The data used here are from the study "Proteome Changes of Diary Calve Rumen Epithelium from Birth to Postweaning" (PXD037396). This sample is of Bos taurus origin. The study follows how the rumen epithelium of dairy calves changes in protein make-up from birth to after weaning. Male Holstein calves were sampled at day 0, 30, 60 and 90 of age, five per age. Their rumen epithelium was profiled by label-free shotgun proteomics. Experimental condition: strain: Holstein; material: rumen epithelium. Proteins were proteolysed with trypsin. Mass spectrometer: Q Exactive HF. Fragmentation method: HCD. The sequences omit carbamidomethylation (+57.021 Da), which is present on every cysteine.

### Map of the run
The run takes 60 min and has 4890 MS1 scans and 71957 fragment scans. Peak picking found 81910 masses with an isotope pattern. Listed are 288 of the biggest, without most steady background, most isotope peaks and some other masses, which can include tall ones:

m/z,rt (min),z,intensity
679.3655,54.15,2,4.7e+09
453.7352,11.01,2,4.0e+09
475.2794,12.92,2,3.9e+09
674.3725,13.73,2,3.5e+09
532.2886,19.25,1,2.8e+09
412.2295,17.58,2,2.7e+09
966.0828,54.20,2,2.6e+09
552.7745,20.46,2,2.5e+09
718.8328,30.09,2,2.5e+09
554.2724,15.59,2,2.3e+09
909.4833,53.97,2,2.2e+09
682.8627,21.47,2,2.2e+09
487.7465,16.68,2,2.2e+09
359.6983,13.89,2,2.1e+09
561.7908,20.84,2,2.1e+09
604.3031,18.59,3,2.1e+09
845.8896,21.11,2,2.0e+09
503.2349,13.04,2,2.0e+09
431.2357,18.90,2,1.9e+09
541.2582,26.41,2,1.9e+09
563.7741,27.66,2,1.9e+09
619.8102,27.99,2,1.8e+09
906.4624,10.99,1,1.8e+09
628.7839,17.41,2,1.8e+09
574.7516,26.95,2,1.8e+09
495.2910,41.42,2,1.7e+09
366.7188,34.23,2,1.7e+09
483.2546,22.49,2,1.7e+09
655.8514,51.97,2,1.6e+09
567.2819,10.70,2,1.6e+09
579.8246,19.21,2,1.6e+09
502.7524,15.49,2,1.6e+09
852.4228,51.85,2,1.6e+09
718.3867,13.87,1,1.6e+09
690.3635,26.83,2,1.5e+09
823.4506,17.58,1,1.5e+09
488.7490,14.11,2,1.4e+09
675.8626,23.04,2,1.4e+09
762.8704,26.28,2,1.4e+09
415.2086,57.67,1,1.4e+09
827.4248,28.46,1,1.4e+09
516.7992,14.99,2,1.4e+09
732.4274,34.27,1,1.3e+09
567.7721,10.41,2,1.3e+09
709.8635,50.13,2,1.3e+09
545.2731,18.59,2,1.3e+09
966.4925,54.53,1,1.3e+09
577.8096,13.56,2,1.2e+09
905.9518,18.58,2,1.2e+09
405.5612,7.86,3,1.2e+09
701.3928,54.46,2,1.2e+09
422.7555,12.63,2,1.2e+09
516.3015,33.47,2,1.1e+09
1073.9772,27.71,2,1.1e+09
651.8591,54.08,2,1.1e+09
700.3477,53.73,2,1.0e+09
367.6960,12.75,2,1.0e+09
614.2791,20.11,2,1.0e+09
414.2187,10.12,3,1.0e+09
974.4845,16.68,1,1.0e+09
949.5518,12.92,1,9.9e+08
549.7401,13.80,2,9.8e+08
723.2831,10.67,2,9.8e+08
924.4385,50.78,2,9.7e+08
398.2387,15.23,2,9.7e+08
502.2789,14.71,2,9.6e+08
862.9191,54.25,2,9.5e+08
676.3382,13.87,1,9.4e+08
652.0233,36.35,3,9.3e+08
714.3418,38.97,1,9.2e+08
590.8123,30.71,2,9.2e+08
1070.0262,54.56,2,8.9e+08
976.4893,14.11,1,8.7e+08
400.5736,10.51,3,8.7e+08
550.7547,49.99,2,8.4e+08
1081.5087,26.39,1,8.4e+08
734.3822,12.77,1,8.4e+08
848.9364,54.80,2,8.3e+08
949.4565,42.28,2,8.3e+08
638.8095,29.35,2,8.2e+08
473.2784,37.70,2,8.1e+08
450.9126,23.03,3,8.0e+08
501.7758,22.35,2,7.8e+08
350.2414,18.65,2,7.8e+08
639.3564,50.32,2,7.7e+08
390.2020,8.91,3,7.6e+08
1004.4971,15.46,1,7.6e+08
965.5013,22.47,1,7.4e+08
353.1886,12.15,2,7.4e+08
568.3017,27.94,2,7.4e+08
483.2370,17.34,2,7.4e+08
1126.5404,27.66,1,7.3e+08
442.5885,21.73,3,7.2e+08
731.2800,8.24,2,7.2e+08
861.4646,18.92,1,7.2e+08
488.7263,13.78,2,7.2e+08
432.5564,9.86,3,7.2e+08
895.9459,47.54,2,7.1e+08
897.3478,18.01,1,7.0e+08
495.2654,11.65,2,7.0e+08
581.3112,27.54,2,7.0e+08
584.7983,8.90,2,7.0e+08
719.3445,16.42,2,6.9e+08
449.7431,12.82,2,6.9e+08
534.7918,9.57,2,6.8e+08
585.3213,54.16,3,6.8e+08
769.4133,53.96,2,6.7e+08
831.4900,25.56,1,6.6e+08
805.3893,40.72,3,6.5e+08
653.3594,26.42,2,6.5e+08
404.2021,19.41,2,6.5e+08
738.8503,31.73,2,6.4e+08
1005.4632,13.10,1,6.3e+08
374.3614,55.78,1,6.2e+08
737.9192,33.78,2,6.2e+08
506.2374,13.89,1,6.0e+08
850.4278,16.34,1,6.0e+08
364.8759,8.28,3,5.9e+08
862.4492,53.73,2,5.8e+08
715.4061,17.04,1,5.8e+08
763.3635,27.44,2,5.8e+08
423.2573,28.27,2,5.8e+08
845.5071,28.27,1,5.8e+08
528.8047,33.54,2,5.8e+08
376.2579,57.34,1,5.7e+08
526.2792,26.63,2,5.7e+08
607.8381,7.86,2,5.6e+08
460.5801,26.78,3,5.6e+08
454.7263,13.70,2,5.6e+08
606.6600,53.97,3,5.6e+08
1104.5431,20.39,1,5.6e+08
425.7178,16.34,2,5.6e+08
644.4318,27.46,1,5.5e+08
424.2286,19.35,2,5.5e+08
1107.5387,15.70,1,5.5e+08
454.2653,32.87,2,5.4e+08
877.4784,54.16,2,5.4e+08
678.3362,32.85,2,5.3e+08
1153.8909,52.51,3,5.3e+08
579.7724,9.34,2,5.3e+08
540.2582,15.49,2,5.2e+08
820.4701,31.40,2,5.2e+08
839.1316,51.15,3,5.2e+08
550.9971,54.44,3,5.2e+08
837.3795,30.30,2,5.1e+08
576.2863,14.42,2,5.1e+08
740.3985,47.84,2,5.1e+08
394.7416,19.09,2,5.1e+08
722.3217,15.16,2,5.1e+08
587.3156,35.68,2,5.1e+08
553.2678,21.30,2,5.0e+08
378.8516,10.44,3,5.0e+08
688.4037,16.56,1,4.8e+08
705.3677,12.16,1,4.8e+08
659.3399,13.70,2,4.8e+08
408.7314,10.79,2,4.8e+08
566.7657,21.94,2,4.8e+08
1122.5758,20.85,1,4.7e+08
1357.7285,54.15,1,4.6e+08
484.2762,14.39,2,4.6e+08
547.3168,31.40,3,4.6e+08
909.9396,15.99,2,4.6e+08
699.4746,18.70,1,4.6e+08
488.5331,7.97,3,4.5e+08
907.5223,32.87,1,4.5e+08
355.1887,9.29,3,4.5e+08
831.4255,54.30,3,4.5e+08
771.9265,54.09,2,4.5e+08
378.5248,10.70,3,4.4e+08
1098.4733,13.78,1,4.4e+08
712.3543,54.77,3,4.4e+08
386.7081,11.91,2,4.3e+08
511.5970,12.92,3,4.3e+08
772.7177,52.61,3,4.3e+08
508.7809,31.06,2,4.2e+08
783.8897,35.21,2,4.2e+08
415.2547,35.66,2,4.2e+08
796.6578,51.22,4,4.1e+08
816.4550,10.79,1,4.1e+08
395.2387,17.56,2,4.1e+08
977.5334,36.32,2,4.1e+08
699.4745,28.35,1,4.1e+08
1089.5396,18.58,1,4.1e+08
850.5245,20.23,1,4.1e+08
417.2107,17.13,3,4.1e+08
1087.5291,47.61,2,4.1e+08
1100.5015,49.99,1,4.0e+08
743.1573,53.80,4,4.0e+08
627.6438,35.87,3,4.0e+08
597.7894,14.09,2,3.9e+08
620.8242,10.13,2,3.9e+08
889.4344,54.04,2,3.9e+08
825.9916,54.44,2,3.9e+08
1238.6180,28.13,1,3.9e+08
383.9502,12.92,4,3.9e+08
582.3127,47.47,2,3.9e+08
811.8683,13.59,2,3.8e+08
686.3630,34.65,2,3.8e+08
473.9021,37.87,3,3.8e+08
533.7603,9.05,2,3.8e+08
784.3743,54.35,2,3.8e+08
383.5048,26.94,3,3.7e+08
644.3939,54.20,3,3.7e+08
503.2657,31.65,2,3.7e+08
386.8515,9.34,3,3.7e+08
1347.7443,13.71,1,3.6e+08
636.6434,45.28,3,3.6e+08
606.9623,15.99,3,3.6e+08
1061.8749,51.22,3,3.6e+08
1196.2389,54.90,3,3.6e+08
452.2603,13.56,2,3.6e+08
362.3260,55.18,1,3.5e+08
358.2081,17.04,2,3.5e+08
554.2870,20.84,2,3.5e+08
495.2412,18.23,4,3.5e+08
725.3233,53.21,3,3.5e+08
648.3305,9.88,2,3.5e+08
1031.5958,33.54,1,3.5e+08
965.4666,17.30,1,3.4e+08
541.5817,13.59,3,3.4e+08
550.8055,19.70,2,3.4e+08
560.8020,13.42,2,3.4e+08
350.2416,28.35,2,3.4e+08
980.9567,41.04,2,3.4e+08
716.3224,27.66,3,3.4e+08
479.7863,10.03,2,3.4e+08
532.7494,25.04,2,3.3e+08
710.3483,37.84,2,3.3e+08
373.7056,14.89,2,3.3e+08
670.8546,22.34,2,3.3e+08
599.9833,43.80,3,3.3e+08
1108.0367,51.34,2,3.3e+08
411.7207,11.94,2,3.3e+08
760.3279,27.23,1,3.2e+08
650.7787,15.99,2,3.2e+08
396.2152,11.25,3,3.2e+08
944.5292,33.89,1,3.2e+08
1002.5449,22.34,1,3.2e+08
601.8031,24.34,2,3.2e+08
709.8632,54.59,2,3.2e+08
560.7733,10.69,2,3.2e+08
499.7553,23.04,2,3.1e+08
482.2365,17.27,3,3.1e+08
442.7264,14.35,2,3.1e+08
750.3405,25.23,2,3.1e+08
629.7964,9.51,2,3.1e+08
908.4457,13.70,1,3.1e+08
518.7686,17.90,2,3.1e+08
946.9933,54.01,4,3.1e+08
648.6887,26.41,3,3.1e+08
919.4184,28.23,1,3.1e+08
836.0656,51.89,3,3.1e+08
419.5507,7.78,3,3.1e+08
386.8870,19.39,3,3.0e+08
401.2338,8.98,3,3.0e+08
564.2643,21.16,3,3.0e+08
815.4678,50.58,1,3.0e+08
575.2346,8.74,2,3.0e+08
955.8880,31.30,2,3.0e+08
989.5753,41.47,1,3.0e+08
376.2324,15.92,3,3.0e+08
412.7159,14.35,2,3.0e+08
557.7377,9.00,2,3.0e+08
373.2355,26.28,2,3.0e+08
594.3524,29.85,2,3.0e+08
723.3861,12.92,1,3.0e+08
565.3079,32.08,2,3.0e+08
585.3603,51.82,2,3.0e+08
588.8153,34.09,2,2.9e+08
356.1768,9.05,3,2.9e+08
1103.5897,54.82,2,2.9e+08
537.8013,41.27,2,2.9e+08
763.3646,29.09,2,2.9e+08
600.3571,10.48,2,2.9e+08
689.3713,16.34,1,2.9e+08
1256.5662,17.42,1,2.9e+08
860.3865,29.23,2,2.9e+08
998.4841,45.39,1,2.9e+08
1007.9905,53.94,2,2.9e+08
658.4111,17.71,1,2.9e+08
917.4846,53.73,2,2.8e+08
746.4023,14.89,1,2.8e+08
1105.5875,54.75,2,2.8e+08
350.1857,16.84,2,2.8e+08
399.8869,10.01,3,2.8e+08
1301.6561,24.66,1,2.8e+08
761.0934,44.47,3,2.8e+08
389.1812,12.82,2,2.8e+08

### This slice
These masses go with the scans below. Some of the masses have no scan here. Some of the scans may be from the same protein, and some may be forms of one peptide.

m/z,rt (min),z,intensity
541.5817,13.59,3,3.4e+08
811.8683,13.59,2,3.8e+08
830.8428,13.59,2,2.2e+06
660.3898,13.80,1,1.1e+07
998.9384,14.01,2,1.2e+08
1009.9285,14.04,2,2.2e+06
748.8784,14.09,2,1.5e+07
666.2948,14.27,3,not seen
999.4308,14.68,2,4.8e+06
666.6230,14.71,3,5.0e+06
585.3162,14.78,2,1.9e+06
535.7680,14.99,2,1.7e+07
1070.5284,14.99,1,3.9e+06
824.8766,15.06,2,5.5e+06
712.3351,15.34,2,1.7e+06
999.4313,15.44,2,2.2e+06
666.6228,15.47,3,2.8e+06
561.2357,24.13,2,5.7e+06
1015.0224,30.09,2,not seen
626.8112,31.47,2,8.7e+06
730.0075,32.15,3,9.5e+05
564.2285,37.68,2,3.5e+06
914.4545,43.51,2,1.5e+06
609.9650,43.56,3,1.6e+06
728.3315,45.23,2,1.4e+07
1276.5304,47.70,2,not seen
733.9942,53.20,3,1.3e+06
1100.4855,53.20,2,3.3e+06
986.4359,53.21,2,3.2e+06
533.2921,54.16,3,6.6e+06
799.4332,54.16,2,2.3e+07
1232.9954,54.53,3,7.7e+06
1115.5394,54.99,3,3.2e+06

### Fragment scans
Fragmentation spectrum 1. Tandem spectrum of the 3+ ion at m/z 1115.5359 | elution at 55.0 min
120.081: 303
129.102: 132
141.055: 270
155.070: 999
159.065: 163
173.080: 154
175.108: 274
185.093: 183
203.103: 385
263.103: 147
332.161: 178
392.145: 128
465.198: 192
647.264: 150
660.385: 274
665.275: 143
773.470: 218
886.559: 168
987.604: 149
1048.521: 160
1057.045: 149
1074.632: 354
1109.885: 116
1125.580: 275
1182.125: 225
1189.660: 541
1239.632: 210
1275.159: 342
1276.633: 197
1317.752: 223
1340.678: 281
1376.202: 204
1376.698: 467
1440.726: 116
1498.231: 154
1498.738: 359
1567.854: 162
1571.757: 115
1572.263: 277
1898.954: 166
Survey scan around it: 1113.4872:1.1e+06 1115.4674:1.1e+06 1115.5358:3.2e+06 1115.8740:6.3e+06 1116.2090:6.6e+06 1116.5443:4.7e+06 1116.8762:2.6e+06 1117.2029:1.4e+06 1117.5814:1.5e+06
Peak identities: {"120.081": "immonium F", "175.108": "a2", "185.093": "b2-H2O", "203.103": "b2", "263.103": "FD internal", "332.161": "b3-H2O", "392.145": "FDE internal", "465.198": "b4", "647.264": "b6-H2O", "660.385": "y5", "665.275": "b6", "773.470": "y6", "886.559": "y7", "987.604": "y8", "1048.521": "y18-NH3++", "1057.045": "y18++", "1074.632": "y9", "1125.580": "y19++", "1182.125": "y20++", "1189.660": "y10", "1239.632": "y21++", "1275.159": "y22++", "1317.752": "y11", "1340.678": "y23++", "1376.202": "y24++", "1376.698": "y24++ 13C", "1440.726": "y25++", "1498.231": "y26++", "1498.738": "y26++ 13C", "1567.854": "y13", "1571.757": "y27++", "1572.263": "y27++ 13C", "1898.954": "y16"}
Best hit: TTFDEAMADLHTLSEDSYKDSTLIMQLLR
Certainty: confident
Source protein: 14-3-3 protein sigma (SFN, Q0VC36)

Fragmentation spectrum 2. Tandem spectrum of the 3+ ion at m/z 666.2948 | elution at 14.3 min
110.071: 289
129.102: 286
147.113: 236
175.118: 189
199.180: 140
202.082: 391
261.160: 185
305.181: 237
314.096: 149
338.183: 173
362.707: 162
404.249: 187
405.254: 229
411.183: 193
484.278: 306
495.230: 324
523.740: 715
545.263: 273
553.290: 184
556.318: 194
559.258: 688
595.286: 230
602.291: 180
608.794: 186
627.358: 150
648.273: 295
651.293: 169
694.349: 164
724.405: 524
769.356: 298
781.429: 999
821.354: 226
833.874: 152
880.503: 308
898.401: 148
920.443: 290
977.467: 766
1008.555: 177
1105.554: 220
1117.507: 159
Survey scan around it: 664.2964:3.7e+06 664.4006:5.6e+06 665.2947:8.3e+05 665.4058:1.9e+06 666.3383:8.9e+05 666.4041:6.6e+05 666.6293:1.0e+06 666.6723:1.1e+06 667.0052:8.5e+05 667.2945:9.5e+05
Peak identities: {"175.118": "y1", "202.082": "b2", "314.096": "b3-NH3", "338.183": "y2", "553.290": "y9++", "595.286": "y4", "608.794": "y10-H2O++", "694.349": "y5", "769.356": "y13++", "821.354": "b15-H2O++", "833.874": "y14++", "898.401": "y15++", "920.443": "y7", "977.467": "y8", "1105.554": "y9"}
Best hit: SNEESSEEKGPEVQEYR
Certainty: confident
Source protein: 14-3-3 protein sigma (SFN, Q0VC36)

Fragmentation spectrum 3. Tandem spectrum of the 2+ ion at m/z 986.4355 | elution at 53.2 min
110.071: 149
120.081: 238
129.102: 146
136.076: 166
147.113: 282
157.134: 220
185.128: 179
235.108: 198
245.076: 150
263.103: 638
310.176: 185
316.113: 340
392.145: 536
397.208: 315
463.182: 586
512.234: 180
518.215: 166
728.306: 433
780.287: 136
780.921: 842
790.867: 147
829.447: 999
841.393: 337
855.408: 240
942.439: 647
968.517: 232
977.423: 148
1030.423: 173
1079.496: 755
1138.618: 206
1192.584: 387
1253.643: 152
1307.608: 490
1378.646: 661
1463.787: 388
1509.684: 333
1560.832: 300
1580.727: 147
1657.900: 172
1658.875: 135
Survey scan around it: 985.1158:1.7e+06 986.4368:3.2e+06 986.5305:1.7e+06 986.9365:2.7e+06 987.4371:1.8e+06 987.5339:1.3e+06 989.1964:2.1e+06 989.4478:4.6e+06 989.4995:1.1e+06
Peak identities: {"110.071": "immonium H", "120.081": "immonium F", "129.102": "y1-H2O", "136.076": "immonium Y", "147.113": "y1", "235.108": "a2", "245.076": "DE internal", "263.103": "b2", "310.176": "y2", "316.113": "DEA internal", "392.145": "b3", "397.208": "y3", "463.182": "b4", "512.234": "y4", "728.306": "y6", "780.287": "b7", "790.867": "y14++", "841.393": "y7", "942.439": "y8", "977.423": "prec-H2O++", "1030.423": "b9", "1079.496": "y9", "1192.584": "y10", "1307.608": "y11", "1378.646": "y12", "1509.684": "y13", "1580.727": "y14"}
Best hit: FDEAMADLHTLSEDSYK
Certainty: confident
Source protein: 14-3-3 protein sigma (SFN, Q0VC36)

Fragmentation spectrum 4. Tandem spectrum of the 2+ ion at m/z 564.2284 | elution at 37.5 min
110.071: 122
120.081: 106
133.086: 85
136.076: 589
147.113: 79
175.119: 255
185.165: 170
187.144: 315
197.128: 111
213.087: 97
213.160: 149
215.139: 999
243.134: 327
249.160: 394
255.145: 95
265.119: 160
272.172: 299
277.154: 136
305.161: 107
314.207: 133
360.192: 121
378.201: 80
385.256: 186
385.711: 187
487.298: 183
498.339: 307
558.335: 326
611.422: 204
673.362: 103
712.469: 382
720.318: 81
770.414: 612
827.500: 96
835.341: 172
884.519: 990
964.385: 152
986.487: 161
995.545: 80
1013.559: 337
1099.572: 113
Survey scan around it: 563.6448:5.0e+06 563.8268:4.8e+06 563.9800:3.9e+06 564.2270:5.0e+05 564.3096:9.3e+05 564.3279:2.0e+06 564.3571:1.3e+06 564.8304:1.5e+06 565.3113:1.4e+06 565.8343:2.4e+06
Peak identities: {"120.081": "immonium F", "136.076": "immonium Y", "147.113": "y1", "265.119": "a2", "835.341": "y7", "964.385": "y8"}
Best hit: YEDMAAFMK + a sodium ion in place of a proton (+21.982 Da) (site open)
Certainty: possible
Source protein: 14-3-3 protein sigma (SFN, Q0VC36), if the peptide is right

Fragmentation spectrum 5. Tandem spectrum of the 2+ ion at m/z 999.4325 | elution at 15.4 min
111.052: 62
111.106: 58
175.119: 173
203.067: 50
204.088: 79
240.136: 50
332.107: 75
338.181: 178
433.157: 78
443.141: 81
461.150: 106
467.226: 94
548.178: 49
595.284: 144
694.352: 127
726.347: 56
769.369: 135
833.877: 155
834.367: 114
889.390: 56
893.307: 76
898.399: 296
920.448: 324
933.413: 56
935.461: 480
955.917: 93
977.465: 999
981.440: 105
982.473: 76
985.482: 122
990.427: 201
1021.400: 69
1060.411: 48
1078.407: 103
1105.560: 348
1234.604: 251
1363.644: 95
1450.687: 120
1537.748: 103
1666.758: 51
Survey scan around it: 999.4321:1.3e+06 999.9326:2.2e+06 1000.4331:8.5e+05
Relative to scan 2, the neutral mass is about 0.99 Da heavier. The peaks in common include that scan's y4, y5, y7, y8, y9, y13++, y14++ and y15++. Moved by the same mass: that scan's b2 to 203.067.
Peak identities: {"175.119": "y1", "203.067": "b2", "332.107": "b3", "338.181": "y2", "433.157": "a4", "443.141": "b4-H2O", "461.150": "b4", "467.226": "y3", "548.178": "b5", "595.284": "y4", "694.352": "y5", "769.369": "y13++", "833.877": "y14++", "889.390": "y15-H2O++", "893.307": "b8", "898.399": "y15++", "920.448": "y7", "955.917": "y16++", "977.465": "y8", "990.427": "prec-H2O++", "1021.400": "b9", "1060.411": "b10-H2O", "1078.407": "b10", "1105.560": "y9", "1234.604": "y10", "1363.644": "y11", "1450.687": "y12", "1666.758": "y14"}
Best hit: SN[Deamidated]EESSEEKGPEVQEYR
Certainty: confident
Source protein: 14-3-3 protein sigma (SFN, Q0VC36)

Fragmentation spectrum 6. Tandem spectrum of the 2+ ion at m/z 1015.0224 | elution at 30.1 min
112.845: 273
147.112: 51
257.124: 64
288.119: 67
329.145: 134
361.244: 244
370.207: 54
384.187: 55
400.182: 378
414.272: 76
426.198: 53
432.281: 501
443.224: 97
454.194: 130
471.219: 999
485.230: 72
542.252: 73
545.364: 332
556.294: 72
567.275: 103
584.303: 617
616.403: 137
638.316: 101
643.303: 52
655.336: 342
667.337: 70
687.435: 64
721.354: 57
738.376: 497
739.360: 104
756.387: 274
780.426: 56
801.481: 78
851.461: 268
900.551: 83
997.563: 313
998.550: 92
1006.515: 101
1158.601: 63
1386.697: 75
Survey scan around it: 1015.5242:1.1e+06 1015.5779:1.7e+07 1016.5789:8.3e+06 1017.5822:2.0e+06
Peak identities: no assignments
Best hit: not identified

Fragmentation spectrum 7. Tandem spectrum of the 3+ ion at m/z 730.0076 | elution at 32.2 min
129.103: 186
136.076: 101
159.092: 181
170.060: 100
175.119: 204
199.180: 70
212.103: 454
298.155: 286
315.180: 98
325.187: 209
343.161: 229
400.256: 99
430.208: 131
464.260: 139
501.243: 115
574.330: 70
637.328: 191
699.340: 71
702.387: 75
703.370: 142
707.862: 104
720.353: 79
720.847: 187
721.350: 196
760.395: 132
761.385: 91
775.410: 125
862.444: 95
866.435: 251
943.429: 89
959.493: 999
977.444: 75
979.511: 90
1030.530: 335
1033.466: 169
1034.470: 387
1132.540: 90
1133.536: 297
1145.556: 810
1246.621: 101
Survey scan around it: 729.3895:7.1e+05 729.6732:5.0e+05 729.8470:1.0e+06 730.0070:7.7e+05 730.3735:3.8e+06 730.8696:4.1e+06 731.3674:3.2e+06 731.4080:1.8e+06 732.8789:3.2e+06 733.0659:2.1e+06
Peak identities: {"129.103": "y1-H2O", "400.256": "y4", "760.395": "y7", "977.444": "b9"}
Best hit: SKDSLAQSCSESFSLCPGVK selected as M+1
Certainty: possible
Source protein: Serine/arginine repetitive matrix 2 (SRRM2, A0A3Q1M0D6), if the peptide is right

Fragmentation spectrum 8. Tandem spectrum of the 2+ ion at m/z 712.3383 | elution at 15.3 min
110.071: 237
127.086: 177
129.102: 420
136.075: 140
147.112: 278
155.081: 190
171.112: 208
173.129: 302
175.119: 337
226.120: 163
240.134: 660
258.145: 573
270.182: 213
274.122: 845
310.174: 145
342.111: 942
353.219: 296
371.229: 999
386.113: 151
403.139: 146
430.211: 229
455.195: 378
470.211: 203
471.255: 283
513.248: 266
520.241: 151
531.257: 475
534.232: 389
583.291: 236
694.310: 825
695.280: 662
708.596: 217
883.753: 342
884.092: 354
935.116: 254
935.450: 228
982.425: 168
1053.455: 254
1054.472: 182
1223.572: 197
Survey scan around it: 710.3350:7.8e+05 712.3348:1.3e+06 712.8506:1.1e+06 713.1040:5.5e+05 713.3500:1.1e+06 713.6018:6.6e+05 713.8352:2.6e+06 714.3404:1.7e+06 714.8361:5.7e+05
Peak identities: {"110.071": "immonium H", "173.129": "a2", "175.119": "y1", "240.134": "b3-H2O", "258.145": "b3", "270.182": "VGL internal", "353.219": "b4-H2O", "371.229": "b4", "982.425": "y8", "1053.455": "y9", "1223.572": "y11"}
Best hit: TVGLAEEDEHAPR
Certainty: probable
Source protein: Regulatory factor X5 (RFX5, E1BGG6)

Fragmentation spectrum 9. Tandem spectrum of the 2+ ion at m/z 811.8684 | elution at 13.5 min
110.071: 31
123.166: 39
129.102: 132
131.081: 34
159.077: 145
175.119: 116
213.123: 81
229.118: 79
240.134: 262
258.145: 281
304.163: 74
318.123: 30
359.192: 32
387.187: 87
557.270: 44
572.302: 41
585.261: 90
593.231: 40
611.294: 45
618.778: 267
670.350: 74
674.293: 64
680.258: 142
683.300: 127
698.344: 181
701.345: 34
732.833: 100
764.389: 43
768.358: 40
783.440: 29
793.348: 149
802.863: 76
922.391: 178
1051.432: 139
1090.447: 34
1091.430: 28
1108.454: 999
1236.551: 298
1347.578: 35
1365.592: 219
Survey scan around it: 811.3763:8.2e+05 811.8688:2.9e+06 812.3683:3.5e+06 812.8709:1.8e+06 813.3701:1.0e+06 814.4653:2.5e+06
Peak identities: {"131.081": "a2", "159.077": "b2", "175.119": "y1", "229.118": "VE internal", "240.134": "b3-H2O", "258.145": "b3", "304.163": "y2", "359.192": "a4", "387.187": "b4", "572.302": "b6", "593.231": "y4", "618.778": "y10++", "674.293": "y11-H2O++", "683.300": "y11++", "701.345": "b7", "732.833": "y12++", "768.358": "y13++", "793.348": "y6", "802.863": "prec-H2O++", "922.391": "y7", "1051.432": "y8", "1090.447": "y9-H2O", "1091.430": "y9-NH3", "1108.454": "y9", "1236.551": "y10", "1347.578": "y11-H2O", "1365.592": "y11"}
Best hit: SAVEKGEELSCEER
Certainty: confident
Source protein: 14-3-3 protein sigma (SFN, Q0VC36)

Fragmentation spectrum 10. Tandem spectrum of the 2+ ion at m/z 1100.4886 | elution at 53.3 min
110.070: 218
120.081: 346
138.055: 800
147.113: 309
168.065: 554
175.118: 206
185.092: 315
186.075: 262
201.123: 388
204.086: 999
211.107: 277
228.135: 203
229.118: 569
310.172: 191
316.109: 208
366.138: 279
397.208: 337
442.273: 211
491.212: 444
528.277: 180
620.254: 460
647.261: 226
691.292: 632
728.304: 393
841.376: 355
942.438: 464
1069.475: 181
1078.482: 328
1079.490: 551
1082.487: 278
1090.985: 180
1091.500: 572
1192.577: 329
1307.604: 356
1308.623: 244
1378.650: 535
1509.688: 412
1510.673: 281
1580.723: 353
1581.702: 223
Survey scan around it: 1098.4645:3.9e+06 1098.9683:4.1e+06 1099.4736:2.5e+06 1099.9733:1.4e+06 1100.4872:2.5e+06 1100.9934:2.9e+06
Against scan 3, this peptide measures about 228.11 Da heavier. The two peak together, so the shorter may have broken off the longer in the ion source. Shared peaks include that scan's y6, y8, y9, y10, y11, y12, y13 and y14. Moved by the same mass: scan 3's b2 to 491.212 (b4 here), b3 to 620.254 (b5 here), b4 to 691.292 (b6 here).
Peak identities: {"110.070": "immonium H", "120.081": "immonium F", "147.113": "y1", "201.123": "a2", "211.107": "b2-H2O", "229.118": "b2", "310.172": "y2", "397.208": "y3", "491.212": "b4", "620.254": "b5", "691.292": "b6", "728.304": "y6", "942.438": "y8", "1079.490": "y9", "1091.500": "prec-H2O++", "1192.577": "y10", "1307.604": "y11", "1378.650": "y12", "1509.688": "y13", "1580.723": "y14"}
Best hit: [Delta:H(2)C(2)]-TTFDEAMADLHTLSEDSYK
Certainty: probable
Source protein: 14-3-3 protein sigma (SFN, Q0VC36)

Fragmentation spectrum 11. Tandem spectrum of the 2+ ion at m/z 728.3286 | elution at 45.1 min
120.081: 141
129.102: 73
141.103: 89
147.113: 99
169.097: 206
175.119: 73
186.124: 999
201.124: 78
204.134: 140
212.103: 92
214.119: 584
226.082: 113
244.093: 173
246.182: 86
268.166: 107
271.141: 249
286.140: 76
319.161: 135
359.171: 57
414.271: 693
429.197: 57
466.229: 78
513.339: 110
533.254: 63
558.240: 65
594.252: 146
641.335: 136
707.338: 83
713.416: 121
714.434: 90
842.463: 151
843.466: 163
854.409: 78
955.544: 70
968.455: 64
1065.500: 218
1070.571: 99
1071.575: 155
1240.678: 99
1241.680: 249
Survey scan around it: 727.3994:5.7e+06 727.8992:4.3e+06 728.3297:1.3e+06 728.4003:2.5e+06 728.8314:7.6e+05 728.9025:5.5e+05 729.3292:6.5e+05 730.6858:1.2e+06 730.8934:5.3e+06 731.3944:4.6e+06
Peak identities: {"120.081": "immonium F", "129.102": "y1-H2O", "147.113": "y1", "226.082": "b2-H2O", "244.093": "b2", "533.254": "y9++", "594.252": "y5", "707.338": "y6", "854.409": "y7", "968.455": "y8", "1065.500": "y9"}
Best hit: ENFPNFLSACEK
Certainty: confident
Source protein: Protein S100 (LOC112445860, A0AAA9SI75)
Probable co-eluting peptide: NVGLDIEAEVPAVK, charge 2, m/z 727.40; its peaks: b2 214.119, y2 246.182, b3 271.141, y4 414.271, y5 513.339, y7 713.416, y8 842.463, y9 955.544, y10 1070.571, y12 1240.678

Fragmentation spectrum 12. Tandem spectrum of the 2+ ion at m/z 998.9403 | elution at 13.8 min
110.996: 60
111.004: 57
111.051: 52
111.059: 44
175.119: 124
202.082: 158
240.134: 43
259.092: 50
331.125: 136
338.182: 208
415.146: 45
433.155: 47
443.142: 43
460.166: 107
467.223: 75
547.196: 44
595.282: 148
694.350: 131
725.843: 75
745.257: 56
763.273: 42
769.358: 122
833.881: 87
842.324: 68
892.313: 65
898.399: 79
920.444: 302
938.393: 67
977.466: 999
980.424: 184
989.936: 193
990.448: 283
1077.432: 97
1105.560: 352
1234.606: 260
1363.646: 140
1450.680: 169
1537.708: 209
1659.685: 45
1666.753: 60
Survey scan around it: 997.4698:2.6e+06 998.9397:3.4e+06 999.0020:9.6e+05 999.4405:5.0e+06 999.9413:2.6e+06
The same neutral mass as scan 2, in a different charge state and at about the same time. Shared peaks include scan 2's y4, y5, y7, y8, y9, y13++, y14++ and y15++.
Peak identities: {"175.119": "y1", "202.082": "b2", "259.092": "EE internal", "331.125": "b3", "338.182": "y2", "433.155": "EESS internal", "443.142": "b4-NH3", "460.166": "b4", "467.223": "y3", "547.196": "b5", "595.282": "y4", "694.350": "y5", "725.843": "y12++", "745.257": "b7-H2O", "763.273": "b7", "769.358": "y13++", "833.881": "y14++", "892.313": "b8", "898.399": "y15++", "920.444": "y7", "977.466": "y8", "989.936": "prec-H2O++", "1077.432": "b10", "1105.560": "y9", "1234.606": "y10", "1363.646": "y11", "1450.680": "y12", "1537.708": "y13", "1659.685": "b15", "1666.753": "y14"}
Best hit: SNEESSEEKGPEVQEYR
Certainty: confident
Source protein: 14-3-3 protein sigma (SFN, Q0VC36)

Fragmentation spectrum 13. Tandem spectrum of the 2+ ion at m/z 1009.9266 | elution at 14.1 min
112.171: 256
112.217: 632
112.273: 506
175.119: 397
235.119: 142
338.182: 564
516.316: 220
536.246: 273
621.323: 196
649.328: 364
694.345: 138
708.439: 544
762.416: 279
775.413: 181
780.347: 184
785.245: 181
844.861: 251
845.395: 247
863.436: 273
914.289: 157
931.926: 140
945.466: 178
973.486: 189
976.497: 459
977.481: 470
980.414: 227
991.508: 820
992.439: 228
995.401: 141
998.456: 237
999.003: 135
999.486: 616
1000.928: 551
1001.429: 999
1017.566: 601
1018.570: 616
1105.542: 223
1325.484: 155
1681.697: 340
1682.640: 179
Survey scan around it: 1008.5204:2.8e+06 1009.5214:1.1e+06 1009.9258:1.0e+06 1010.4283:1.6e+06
Peak identities: no assignments
Best hit: no peptide assigned

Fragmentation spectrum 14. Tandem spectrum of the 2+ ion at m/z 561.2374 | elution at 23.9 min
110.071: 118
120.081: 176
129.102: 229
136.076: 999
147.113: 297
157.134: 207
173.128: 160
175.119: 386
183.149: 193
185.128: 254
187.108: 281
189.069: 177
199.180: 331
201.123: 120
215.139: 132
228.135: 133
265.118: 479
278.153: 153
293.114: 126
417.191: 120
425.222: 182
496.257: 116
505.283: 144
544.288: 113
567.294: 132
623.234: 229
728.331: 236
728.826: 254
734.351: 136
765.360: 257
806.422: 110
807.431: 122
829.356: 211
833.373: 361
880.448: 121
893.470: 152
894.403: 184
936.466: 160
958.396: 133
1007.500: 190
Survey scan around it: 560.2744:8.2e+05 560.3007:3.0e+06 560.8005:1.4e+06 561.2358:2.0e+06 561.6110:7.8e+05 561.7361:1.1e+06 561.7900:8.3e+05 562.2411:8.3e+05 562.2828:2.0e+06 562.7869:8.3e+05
Peak identities: {"120.081": "immonium F", "129.102": "y1-H2O", "136.076": "immonium Y", "147.113": "y1", "265.118": "a2", "278.153": "y2", "293.114": "b2", "425.222": "y3", "496.257": "y4", "567.294": "y5", "765.360": "y7-CH4SO", "829.356": "y7", "894.403": "y8-CH4SO", "958.396": "y8"}
Best hit: YEDM[Oxidation]AAFMK
Certainty: confident
Source protein: 14-3-3 protein sigma (SFN, Q0VC36)

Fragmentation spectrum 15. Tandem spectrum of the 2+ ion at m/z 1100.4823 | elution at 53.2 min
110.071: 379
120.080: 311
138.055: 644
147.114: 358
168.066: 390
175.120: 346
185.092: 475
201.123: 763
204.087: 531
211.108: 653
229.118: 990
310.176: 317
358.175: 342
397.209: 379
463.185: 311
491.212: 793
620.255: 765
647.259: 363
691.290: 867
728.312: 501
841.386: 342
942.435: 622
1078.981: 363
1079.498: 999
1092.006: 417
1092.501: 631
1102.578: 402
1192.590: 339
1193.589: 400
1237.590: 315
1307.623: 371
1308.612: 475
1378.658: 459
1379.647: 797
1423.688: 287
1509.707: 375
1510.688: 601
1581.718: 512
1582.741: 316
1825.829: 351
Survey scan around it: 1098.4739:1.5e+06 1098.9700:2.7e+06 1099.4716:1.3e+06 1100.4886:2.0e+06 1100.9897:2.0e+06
Same precursor as scan 10 and at about the same time. The peaks in common include scan 10's y3, y6, y8, y9, y10, y11, y12 and y13.
Peak identities: {"110.071": "immonium H", "120.080": "immonium F", "147.114": "y1", "201.123": "a2", "211.108": "b2-H2O", "229.118": "b2", "310.176": "y2", "358.175": "b3-H2O", "397.209": "y3", "463.185": "FDEA internal", "491.212": "b4", "620.255": "b5", "691.290": "b6", "728.312": "y6", "841.386": "y7", "942.435": "y8", "1079.498": "y9", "1192.590": "y10", "1193.589": "y10 13C", "1307.623": "y11", "1378.658": "y12", "1509.707": "y13"}
Best hit: [Delta:H(2)C(2)]-TTFDEAMADLHTLSEDSYK
Certainty: probable
Source protein: 14-3-3 protein sigma (SFN, Q0VC36)

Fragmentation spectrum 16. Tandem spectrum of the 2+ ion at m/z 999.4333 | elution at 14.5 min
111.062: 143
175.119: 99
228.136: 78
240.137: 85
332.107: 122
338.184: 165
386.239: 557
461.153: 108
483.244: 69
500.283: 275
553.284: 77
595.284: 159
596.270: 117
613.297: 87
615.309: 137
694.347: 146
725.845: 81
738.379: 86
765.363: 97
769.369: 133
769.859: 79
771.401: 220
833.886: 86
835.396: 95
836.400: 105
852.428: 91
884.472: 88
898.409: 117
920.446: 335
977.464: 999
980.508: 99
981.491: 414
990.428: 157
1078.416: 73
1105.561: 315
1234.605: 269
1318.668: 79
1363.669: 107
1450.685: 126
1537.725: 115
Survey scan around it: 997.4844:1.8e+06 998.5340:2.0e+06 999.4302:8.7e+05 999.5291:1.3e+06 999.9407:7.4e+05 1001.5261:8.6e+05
Same precursor as scan 5. The peaks in common include scan 5's y8, y9, y10, y11, y12, y13++, y14++ and y15++.
Peak identities: {"175.119": "y1", "228.136": "VQ internal", "332.107": "b3", "338.184": "y2", "461.153": "b4", "553.284": "y9++", "595.284": "y4", "694.347": "y5", "725.845": "y12++", "769.369": "y13++", "833.886": "y14++", "898.409": "y15++", "920.446": "y7", "977.464": "y8", "990.428": "prec-H2O++", "1078.416": "b10", "1105.561": "y9", "1234.605": "y10", "1363.669": "y11", "1450.685": "y12", "1537.725": "y13"}
Best hit: SN[Deamidated]EESSEEKGPEVQEYR
Certainty: confident
Source protein: 14-3-3 protein sigma (SFN, Q0VC36)

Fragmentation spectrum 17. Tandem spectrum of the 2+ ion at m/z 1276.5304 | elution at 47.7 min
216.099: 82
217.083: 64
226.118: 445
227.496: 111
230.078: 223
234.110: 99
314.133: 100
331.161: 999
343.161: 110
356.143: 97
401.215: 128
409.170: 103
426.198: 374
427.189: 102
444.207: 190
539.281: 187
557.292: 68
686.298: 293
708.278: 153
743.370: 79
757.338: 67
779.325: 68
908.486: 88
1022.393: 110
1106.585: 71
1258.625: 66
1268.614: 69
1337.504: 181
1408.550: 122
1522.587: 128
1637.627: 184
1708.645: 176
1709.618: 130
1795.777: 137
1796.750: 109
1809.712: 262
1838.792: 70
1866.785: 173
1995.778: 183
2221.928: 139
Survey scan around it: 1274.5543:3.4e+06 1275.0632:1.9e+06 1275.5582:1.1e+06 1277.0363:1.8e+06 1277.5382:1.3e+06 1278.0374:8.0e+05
Peak identities: {"216.099": "y2-H2O", "217.083": "y2-NH3", "226.118": "PQ internal", "230.078": "b2", "234.110": "y2", "314.133": "y3-NH3", "331.161": "y3", "343.161": "b3", "401.215": "TLW internal", "426.198": "b4-H2O", "427.189": "b4-NH3", "444.207": "b4", "539.281": "b5-H2O", "557.292": "b5", "708.278": "y6", "743.370": "b6", "779.325": "y7", "1022.393": "y10", "1337.504": "y13", "1408.550": "y14", "1522.587": "y15", "1637.627": "y16", "1708.645": "y17", "1809.712": "y18", "1995.778": "y19", "2221.928": "b21"}
Best hit: DNLTLWTADNAGEEGGEAPEEPQS + a sodium ion in place of a proton (+21.982 Da) (site open)
Certainty: probable
Source protein: 14-3-3 protein sigma (SFN, Q0VC36)

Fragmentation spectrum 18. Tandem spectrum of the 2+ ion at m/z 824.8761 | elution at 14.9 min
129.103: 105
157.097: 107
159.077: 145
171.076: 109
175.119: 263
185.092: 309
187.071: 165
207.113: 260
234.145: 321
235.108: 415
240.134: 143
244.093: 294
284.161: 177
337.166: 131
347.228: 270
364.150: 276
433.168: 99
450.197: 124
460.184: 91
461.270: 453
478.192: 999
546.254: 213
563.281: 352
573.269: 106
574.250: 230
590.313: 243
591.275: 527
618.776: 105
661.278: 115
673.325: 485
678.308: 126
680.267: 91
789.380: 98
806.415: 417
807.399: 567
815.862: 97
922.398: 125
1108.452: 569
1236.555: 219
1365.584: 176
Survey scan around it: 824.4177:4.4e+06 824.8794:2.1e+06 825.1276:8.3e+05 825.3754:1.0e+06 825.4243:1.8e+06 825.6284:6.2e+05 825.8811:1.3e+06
Relative to scan 9, the neutral mass is about 26.02 Da heavier. Shared peaks include scan 9's y1, y7, y9, y10, y10++ and y11. Shifted by that mass: that scan's b2 to 185.092, b3 to 284.161.
Peak identities: {"157.097": "a2", "175.119": "y1", "185.092": "b2", "284.161": "b3", "618.776": "y10++", "680.267": "y5", "815.862": "prec-H2O++", "922.398": "y7", "1108.452": "y9", "1236.555": "y10", "1365.584": "y11"}
Best hit: [Delta:H(2)C(2)]-SAVEKGEELSCEER
Certainty: possible
Source protein: 14-3-3 protein sigma (SFN, Q0VC36), if the peptide is right

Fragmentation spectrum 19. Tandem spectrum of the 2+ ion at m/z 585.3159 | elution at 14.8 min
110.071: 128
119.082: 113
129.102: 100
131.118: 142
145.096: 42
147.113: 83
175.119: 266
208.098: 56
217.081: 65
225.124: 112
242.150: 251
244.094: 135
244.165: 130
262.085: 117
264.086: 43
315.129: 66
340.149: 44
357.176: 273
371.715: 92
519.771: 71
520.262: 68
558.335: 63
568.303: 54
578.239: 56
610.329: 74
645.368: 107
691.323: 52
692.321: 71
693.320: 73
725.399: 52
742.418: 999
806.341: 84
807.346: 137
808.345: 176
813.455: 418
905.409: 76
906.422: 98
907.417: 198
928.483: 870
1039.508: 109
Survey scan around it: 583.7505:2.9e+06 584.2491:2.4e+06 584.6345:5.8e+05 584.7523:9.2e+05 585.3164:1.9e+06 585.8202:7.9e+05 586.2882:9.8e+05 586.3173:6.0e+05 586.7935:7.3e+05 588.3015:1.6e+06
Peak identities: {"175.119": "y1", "225.124": "b2-NH3", "242.150": "b2", "244.094": "QD internal", "315.129": "QDA internal", "340.149": "b3-NH3", "357.176": "b3", "371.715": "y7++", "519.771": "y10-H2O++", "520.262": "y10-NH3++", "558.335": "y5", "645.368": "y6", "725.399": "y7-NH3", "742.418": "y7", "813.455": "y8", "928.483": "y9", "1039.508": "y10-NH3"}
Best hit: LQDAPSGQVVR
Certainty: confident
Source protein: Complement C4 (C4, P01030)
Probable co-eluting peptide: TCVDINECR, charge 2, m/z 583.75; its peaks: b2 262.085, y4 578.239, y5 691.323, y6 806.341, y7 905.409

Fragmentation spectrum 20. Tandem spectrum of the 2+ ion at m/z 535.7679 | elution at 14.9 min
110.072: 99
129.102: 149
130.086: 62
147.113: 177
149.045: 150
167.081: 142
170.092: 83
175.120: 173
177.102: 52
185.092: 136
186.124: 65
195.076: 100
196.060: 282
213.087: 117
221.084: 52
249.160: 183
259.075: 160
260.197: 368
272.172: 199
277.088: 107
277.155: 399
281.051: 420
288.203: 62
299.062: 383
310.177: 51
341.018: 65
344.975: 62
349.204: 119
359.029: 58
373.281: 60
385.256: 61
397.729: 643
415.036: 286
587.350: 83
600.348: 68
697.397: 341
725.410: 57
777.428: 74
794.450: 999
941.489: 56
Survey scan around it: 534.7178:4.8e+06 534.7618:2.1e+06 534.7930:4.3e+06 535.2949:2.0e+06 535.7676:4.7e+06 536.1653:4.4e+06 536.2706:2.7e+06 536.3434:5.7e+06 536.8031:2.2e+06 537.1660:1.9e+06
Peak identities: {"175.120": "y1", "213.087": "b2-CH4SO", "259.075": "b2-H2O", "277.088": "b2", "288.203": "y2", "349.204": "y6++", "385.256": "y3", "397.729": "y7++", "600.348": "y5", "697.397": "y6", "777.428": "y7-NH3", "794.450": "y7", "941.489": "y8"}
Best hit: EM[Oxidation]PPTNPIR
Certainty: confident
Source protein: 14-3-3 protein sigma (SFN, Q0VC36)

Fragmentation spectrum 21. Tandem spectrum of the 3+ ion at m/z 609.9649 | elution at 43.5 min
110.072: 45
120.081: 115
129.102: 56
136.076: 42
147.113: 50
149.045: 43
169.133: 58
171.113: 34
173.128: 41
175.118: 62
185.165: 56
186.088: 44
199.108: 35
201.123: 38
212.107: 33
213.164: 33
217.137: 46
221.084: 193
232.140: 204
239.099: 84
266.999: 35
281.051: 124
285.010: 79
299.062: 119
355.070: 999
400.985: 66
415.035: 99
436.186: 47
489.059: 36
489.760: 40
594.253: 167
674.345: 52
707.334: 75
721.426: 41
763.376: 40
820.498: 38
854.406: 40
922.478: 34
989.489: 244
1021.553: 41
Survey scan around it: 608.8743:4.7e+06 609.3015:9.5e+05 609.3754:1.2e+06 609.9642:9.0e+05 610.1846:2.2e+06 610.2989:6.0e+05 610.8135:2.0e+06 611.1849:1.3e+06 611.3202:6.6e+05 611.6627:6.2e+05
Against scan 11, the neutral mass is about 372.23 Da heavier. The peaks in common include scan 11's y1, y5, y6 and y7.
Peak identities: {"120.081": "immonium F", "129.102": "y1-H2O", "147.113": "y1", "217.137": "a2", "436.186": "y3", "594.253": "y5", "707.334": "y6", "763.376": "b6", "854.406": "y7"}
Best hit: LMKENFPNFLSACEK
Certainty: probable
Source protein: Protein S100 (LOC112445860, A0AAA9SI75)

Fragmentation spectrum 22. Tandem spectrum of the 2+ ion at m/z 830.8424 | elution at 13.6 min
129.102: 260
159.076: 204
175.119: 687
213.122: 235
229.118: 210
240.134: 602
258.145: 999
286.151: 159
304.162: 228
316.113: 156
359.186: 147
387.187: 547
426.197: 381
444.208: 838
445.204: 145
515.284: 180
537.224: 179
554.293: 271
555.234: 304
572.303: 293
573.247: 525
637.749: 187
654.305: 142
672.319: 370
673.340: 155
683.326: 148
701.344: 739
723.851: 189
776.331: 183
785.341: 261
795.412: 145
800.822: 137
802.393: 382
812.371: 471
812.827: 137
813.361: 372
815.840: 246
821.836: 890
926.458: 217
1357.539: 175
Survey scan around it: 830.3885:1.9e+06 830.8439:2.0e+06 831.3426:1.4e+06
Compared with scan 9, this peptide measures about 37.95 Da heavier. The peaks in common include scan 9's b2, b3, b4, b6, y1 and y2. Shifted by that mass, divided by the ion's charge: that scan's y10++ to 637.749.
Peak identities: {"159.076": "b2", "175.119": "y1", "229.118": "VE internal", "240.134": "b3-H2O", "258.145": "b3", "286.151": "y2-H2O", "304.162": "y2", "387.187": "b4", "515.284": "b5", "554.293": "b6-H2O", "572.303": "b6", "637.749": "y10++", "776.331": "y6-NH3", "821.836": "prec-H2O++"}
Best hit: SAVEKGEELSCEER and a calcium ion in place of two protons (+37.947 Da), position not fixed by the fragments
Certainty: probable
Source protein: 14-3-3 protein sigma (SFN, Q0VC36)

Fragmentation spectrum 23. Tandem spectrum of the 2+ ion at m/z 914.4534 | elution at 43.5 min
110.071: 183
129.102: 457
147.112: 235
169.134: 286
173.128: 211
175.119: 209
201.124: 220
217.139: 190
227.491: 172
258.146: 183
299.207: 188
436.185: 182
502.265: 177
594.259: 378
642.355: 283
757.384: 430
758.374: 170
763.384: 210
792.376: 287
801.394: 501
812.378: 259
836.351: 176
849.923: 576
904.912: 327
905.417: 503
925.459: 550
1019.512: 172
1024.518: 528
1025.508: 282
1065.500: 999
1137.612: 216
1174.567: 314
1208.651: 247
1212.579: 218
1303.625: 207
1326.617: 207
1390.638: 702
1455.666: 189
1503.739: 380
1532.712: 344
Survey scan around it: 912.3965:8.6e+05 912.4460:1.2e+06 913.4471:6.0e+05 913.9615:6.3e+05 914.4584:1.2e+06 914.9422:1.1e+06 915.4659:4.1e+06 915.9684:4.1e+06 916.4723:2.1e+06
The same neutral mass as scan 21, at another charge and at about the same time. Shared peaks include scan 21's b6, y1, y3 and y5.
Peak identities: {"129.102": "y1-H2O", "147.112": "y1", "217.139": "a2", "258.146": "y2-H2O", "436.185": "y3", "502.265": "b4", "594.259": "y5", "763.384": "b6", "792.376": "y13++", "1065.500": "y9", "1212.579": "y10", "1303.625": "b11-H2O", "1326.617": "y11", "1455.666": "y12"}
Best hit: LMKENFPNFLSACEK
Certainty: probable
Source protein: Protein S100 (LOC112445860, A0AAA9SI75)

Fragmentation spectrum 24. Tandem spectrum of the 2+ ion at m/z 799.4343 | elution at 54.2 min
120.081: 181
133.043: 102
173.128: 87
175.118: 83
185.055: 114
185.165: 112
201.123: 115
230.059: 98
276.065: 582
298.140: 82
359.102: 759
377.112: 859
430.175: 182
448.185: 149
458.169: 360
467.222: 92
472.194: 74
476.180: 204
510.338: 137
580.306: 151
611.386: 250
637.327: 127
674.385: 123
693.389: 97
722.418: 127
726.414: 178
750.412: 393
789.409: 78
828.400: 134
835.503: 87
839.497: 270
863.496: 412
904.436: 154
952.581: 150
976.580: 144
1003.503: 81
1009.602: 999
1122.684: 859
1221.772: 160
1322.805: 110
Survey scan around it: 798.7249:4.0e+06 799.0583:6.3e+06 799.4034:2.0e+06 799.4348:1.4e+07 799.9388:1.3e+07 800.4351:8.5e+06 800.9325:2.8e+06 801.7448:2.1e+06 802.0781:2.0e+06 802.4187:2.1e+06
Peak identities: {"133.043": "a1", "173.128": "TV-CO internal", "201.123": "TV internal", "276.065": "b2", "359.102": "b3-H2O", "377.112": "b3", "448.185": "a4", "458.169": "b4-H2O", "467.222": "LDTH internal", "476.180": "b4", "510.338": "y4", "611.386": "y5", "726.414": "y6", "839.497": "y7", "952.581": "y8", "1009.602": "y9", "1122.684": "y10", "1322.805": "y12"}
Best hit: CDTVLGLLDTHLIK
Certainty: confident
Source protein: 14-3-3 protein sigma (SFN, Q0VC36)

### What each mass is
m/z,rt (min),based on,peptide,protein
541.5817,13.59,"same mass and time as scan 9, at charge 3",SAVEKGEELSCEER,SFN
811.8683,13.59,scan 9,SAVEKGEELSCEER,SFN
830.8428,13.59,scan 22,SAVEKGEELSCEER with a calcium ion in place of two protons (+37.947 Da); the site is not settled,SFN
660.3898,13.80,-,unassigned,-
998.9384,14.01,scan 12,SNEESSEEKGPEVQEYR,SFN
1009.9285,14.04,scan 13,unassigned,-
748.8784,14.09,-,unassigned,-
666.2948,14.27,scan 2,SNEESSEEKGPEVQEYR,SFN
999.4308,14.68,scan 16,SN[Deamidated]EESSEEKGPEVQEYR,SFN
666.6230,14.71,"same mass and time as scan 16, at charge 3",SN[Deamidated]EESSEEKGPEVQEYR,SFN
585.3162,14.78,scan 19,LQDAPSGQVVR,C4
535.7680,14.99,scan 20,EM[Oxidation]PPTNPIR,SFN
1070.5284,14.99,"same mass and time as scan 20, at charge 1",EM[Oxidation]PPTNPIR,SFN
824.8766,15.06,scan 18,[Delta:H(2)C(2)]-SAVEKGEELSCEER (uncertain),"SFN, if the peptide is right"
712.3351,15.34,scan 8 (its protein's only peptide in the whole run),TVGLAEEDEHAPR,RFX5 (rests on one peptide)
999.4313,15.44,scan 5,SN[Deamidated]EESSEEKGPEVQEYR,SFN
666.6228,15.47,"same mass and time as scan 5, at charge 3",SN[Deamidated]EESSEEKGPEVQEYR,SFN
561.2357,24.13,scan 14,YEDM[Oxidation]AAFMK,SFN
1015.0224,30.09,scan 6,unassigned,-
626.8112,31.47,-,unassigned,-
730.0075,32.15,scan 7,SKDSLAQSCSESFSLCPGVK selected as M+1 (uncertain),"SRRM2, if the peptide is right"
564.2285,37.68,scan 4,"YEDMAAFMK and a sodium ion in place of a proton (+21.982 Da), position not fixed by the fragments (only a guess)","SFN, if the peptide is right"
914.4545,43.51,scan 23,LMKENFPNFLSACEK,Protein S100 (A0AAA9SI75)
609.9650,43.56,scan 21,LMKENFPNFLSACEK,Protein S100 (A0AAA9SI75)
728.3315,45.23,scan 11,ENFPNFLSACEK,Protein S100 (A0AAA9SI75)
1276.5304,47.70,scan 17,DNLTLWTADNAGEEGGEAPEEPQS with a sodium ion in place of a proton (+21.982 Da); the site is not settled,SFN
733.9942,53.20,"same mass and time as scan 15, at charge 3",[Delta:H(2)C(2)]-TTFDEAMADLHTLSEDSYK,SFN
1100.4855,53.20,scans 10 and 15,[Delta:H(2)C(2)]-TTFDEAMADLHTLSEDSYK,SFN
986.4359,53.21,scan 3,FDEAMADLHTLSEDSYK,SFN
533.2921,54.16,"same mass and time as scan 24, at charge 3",CDTVLGLLDTHLIK,SFN
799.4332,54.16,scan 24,CDTVLGLLDTHLIK,SFN
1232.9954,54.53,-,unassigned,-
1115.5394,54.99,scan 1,TTFDEAMADLHTLSEDSYKDSTLIMQLLR,SFN

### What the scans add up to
- Scans 1, 2, 3, 5, 9, 10, 12, 14, 15, 16, 17, 20, 22 and 24: 9 peptides of 14-3-3 protein sigma (SFN, Q0VC36). These scans cover residues 19-41, 69-85, 96-109, 161-169 and 196-248 of its 248 residues. Scans 4 and 18 may belong here too.
- Scans 11, 21 and 23: 2 peptides of Protein S100 (LOC112445860, A0AAA9SI75). These scans cover residues 35-49 of its 101 residues.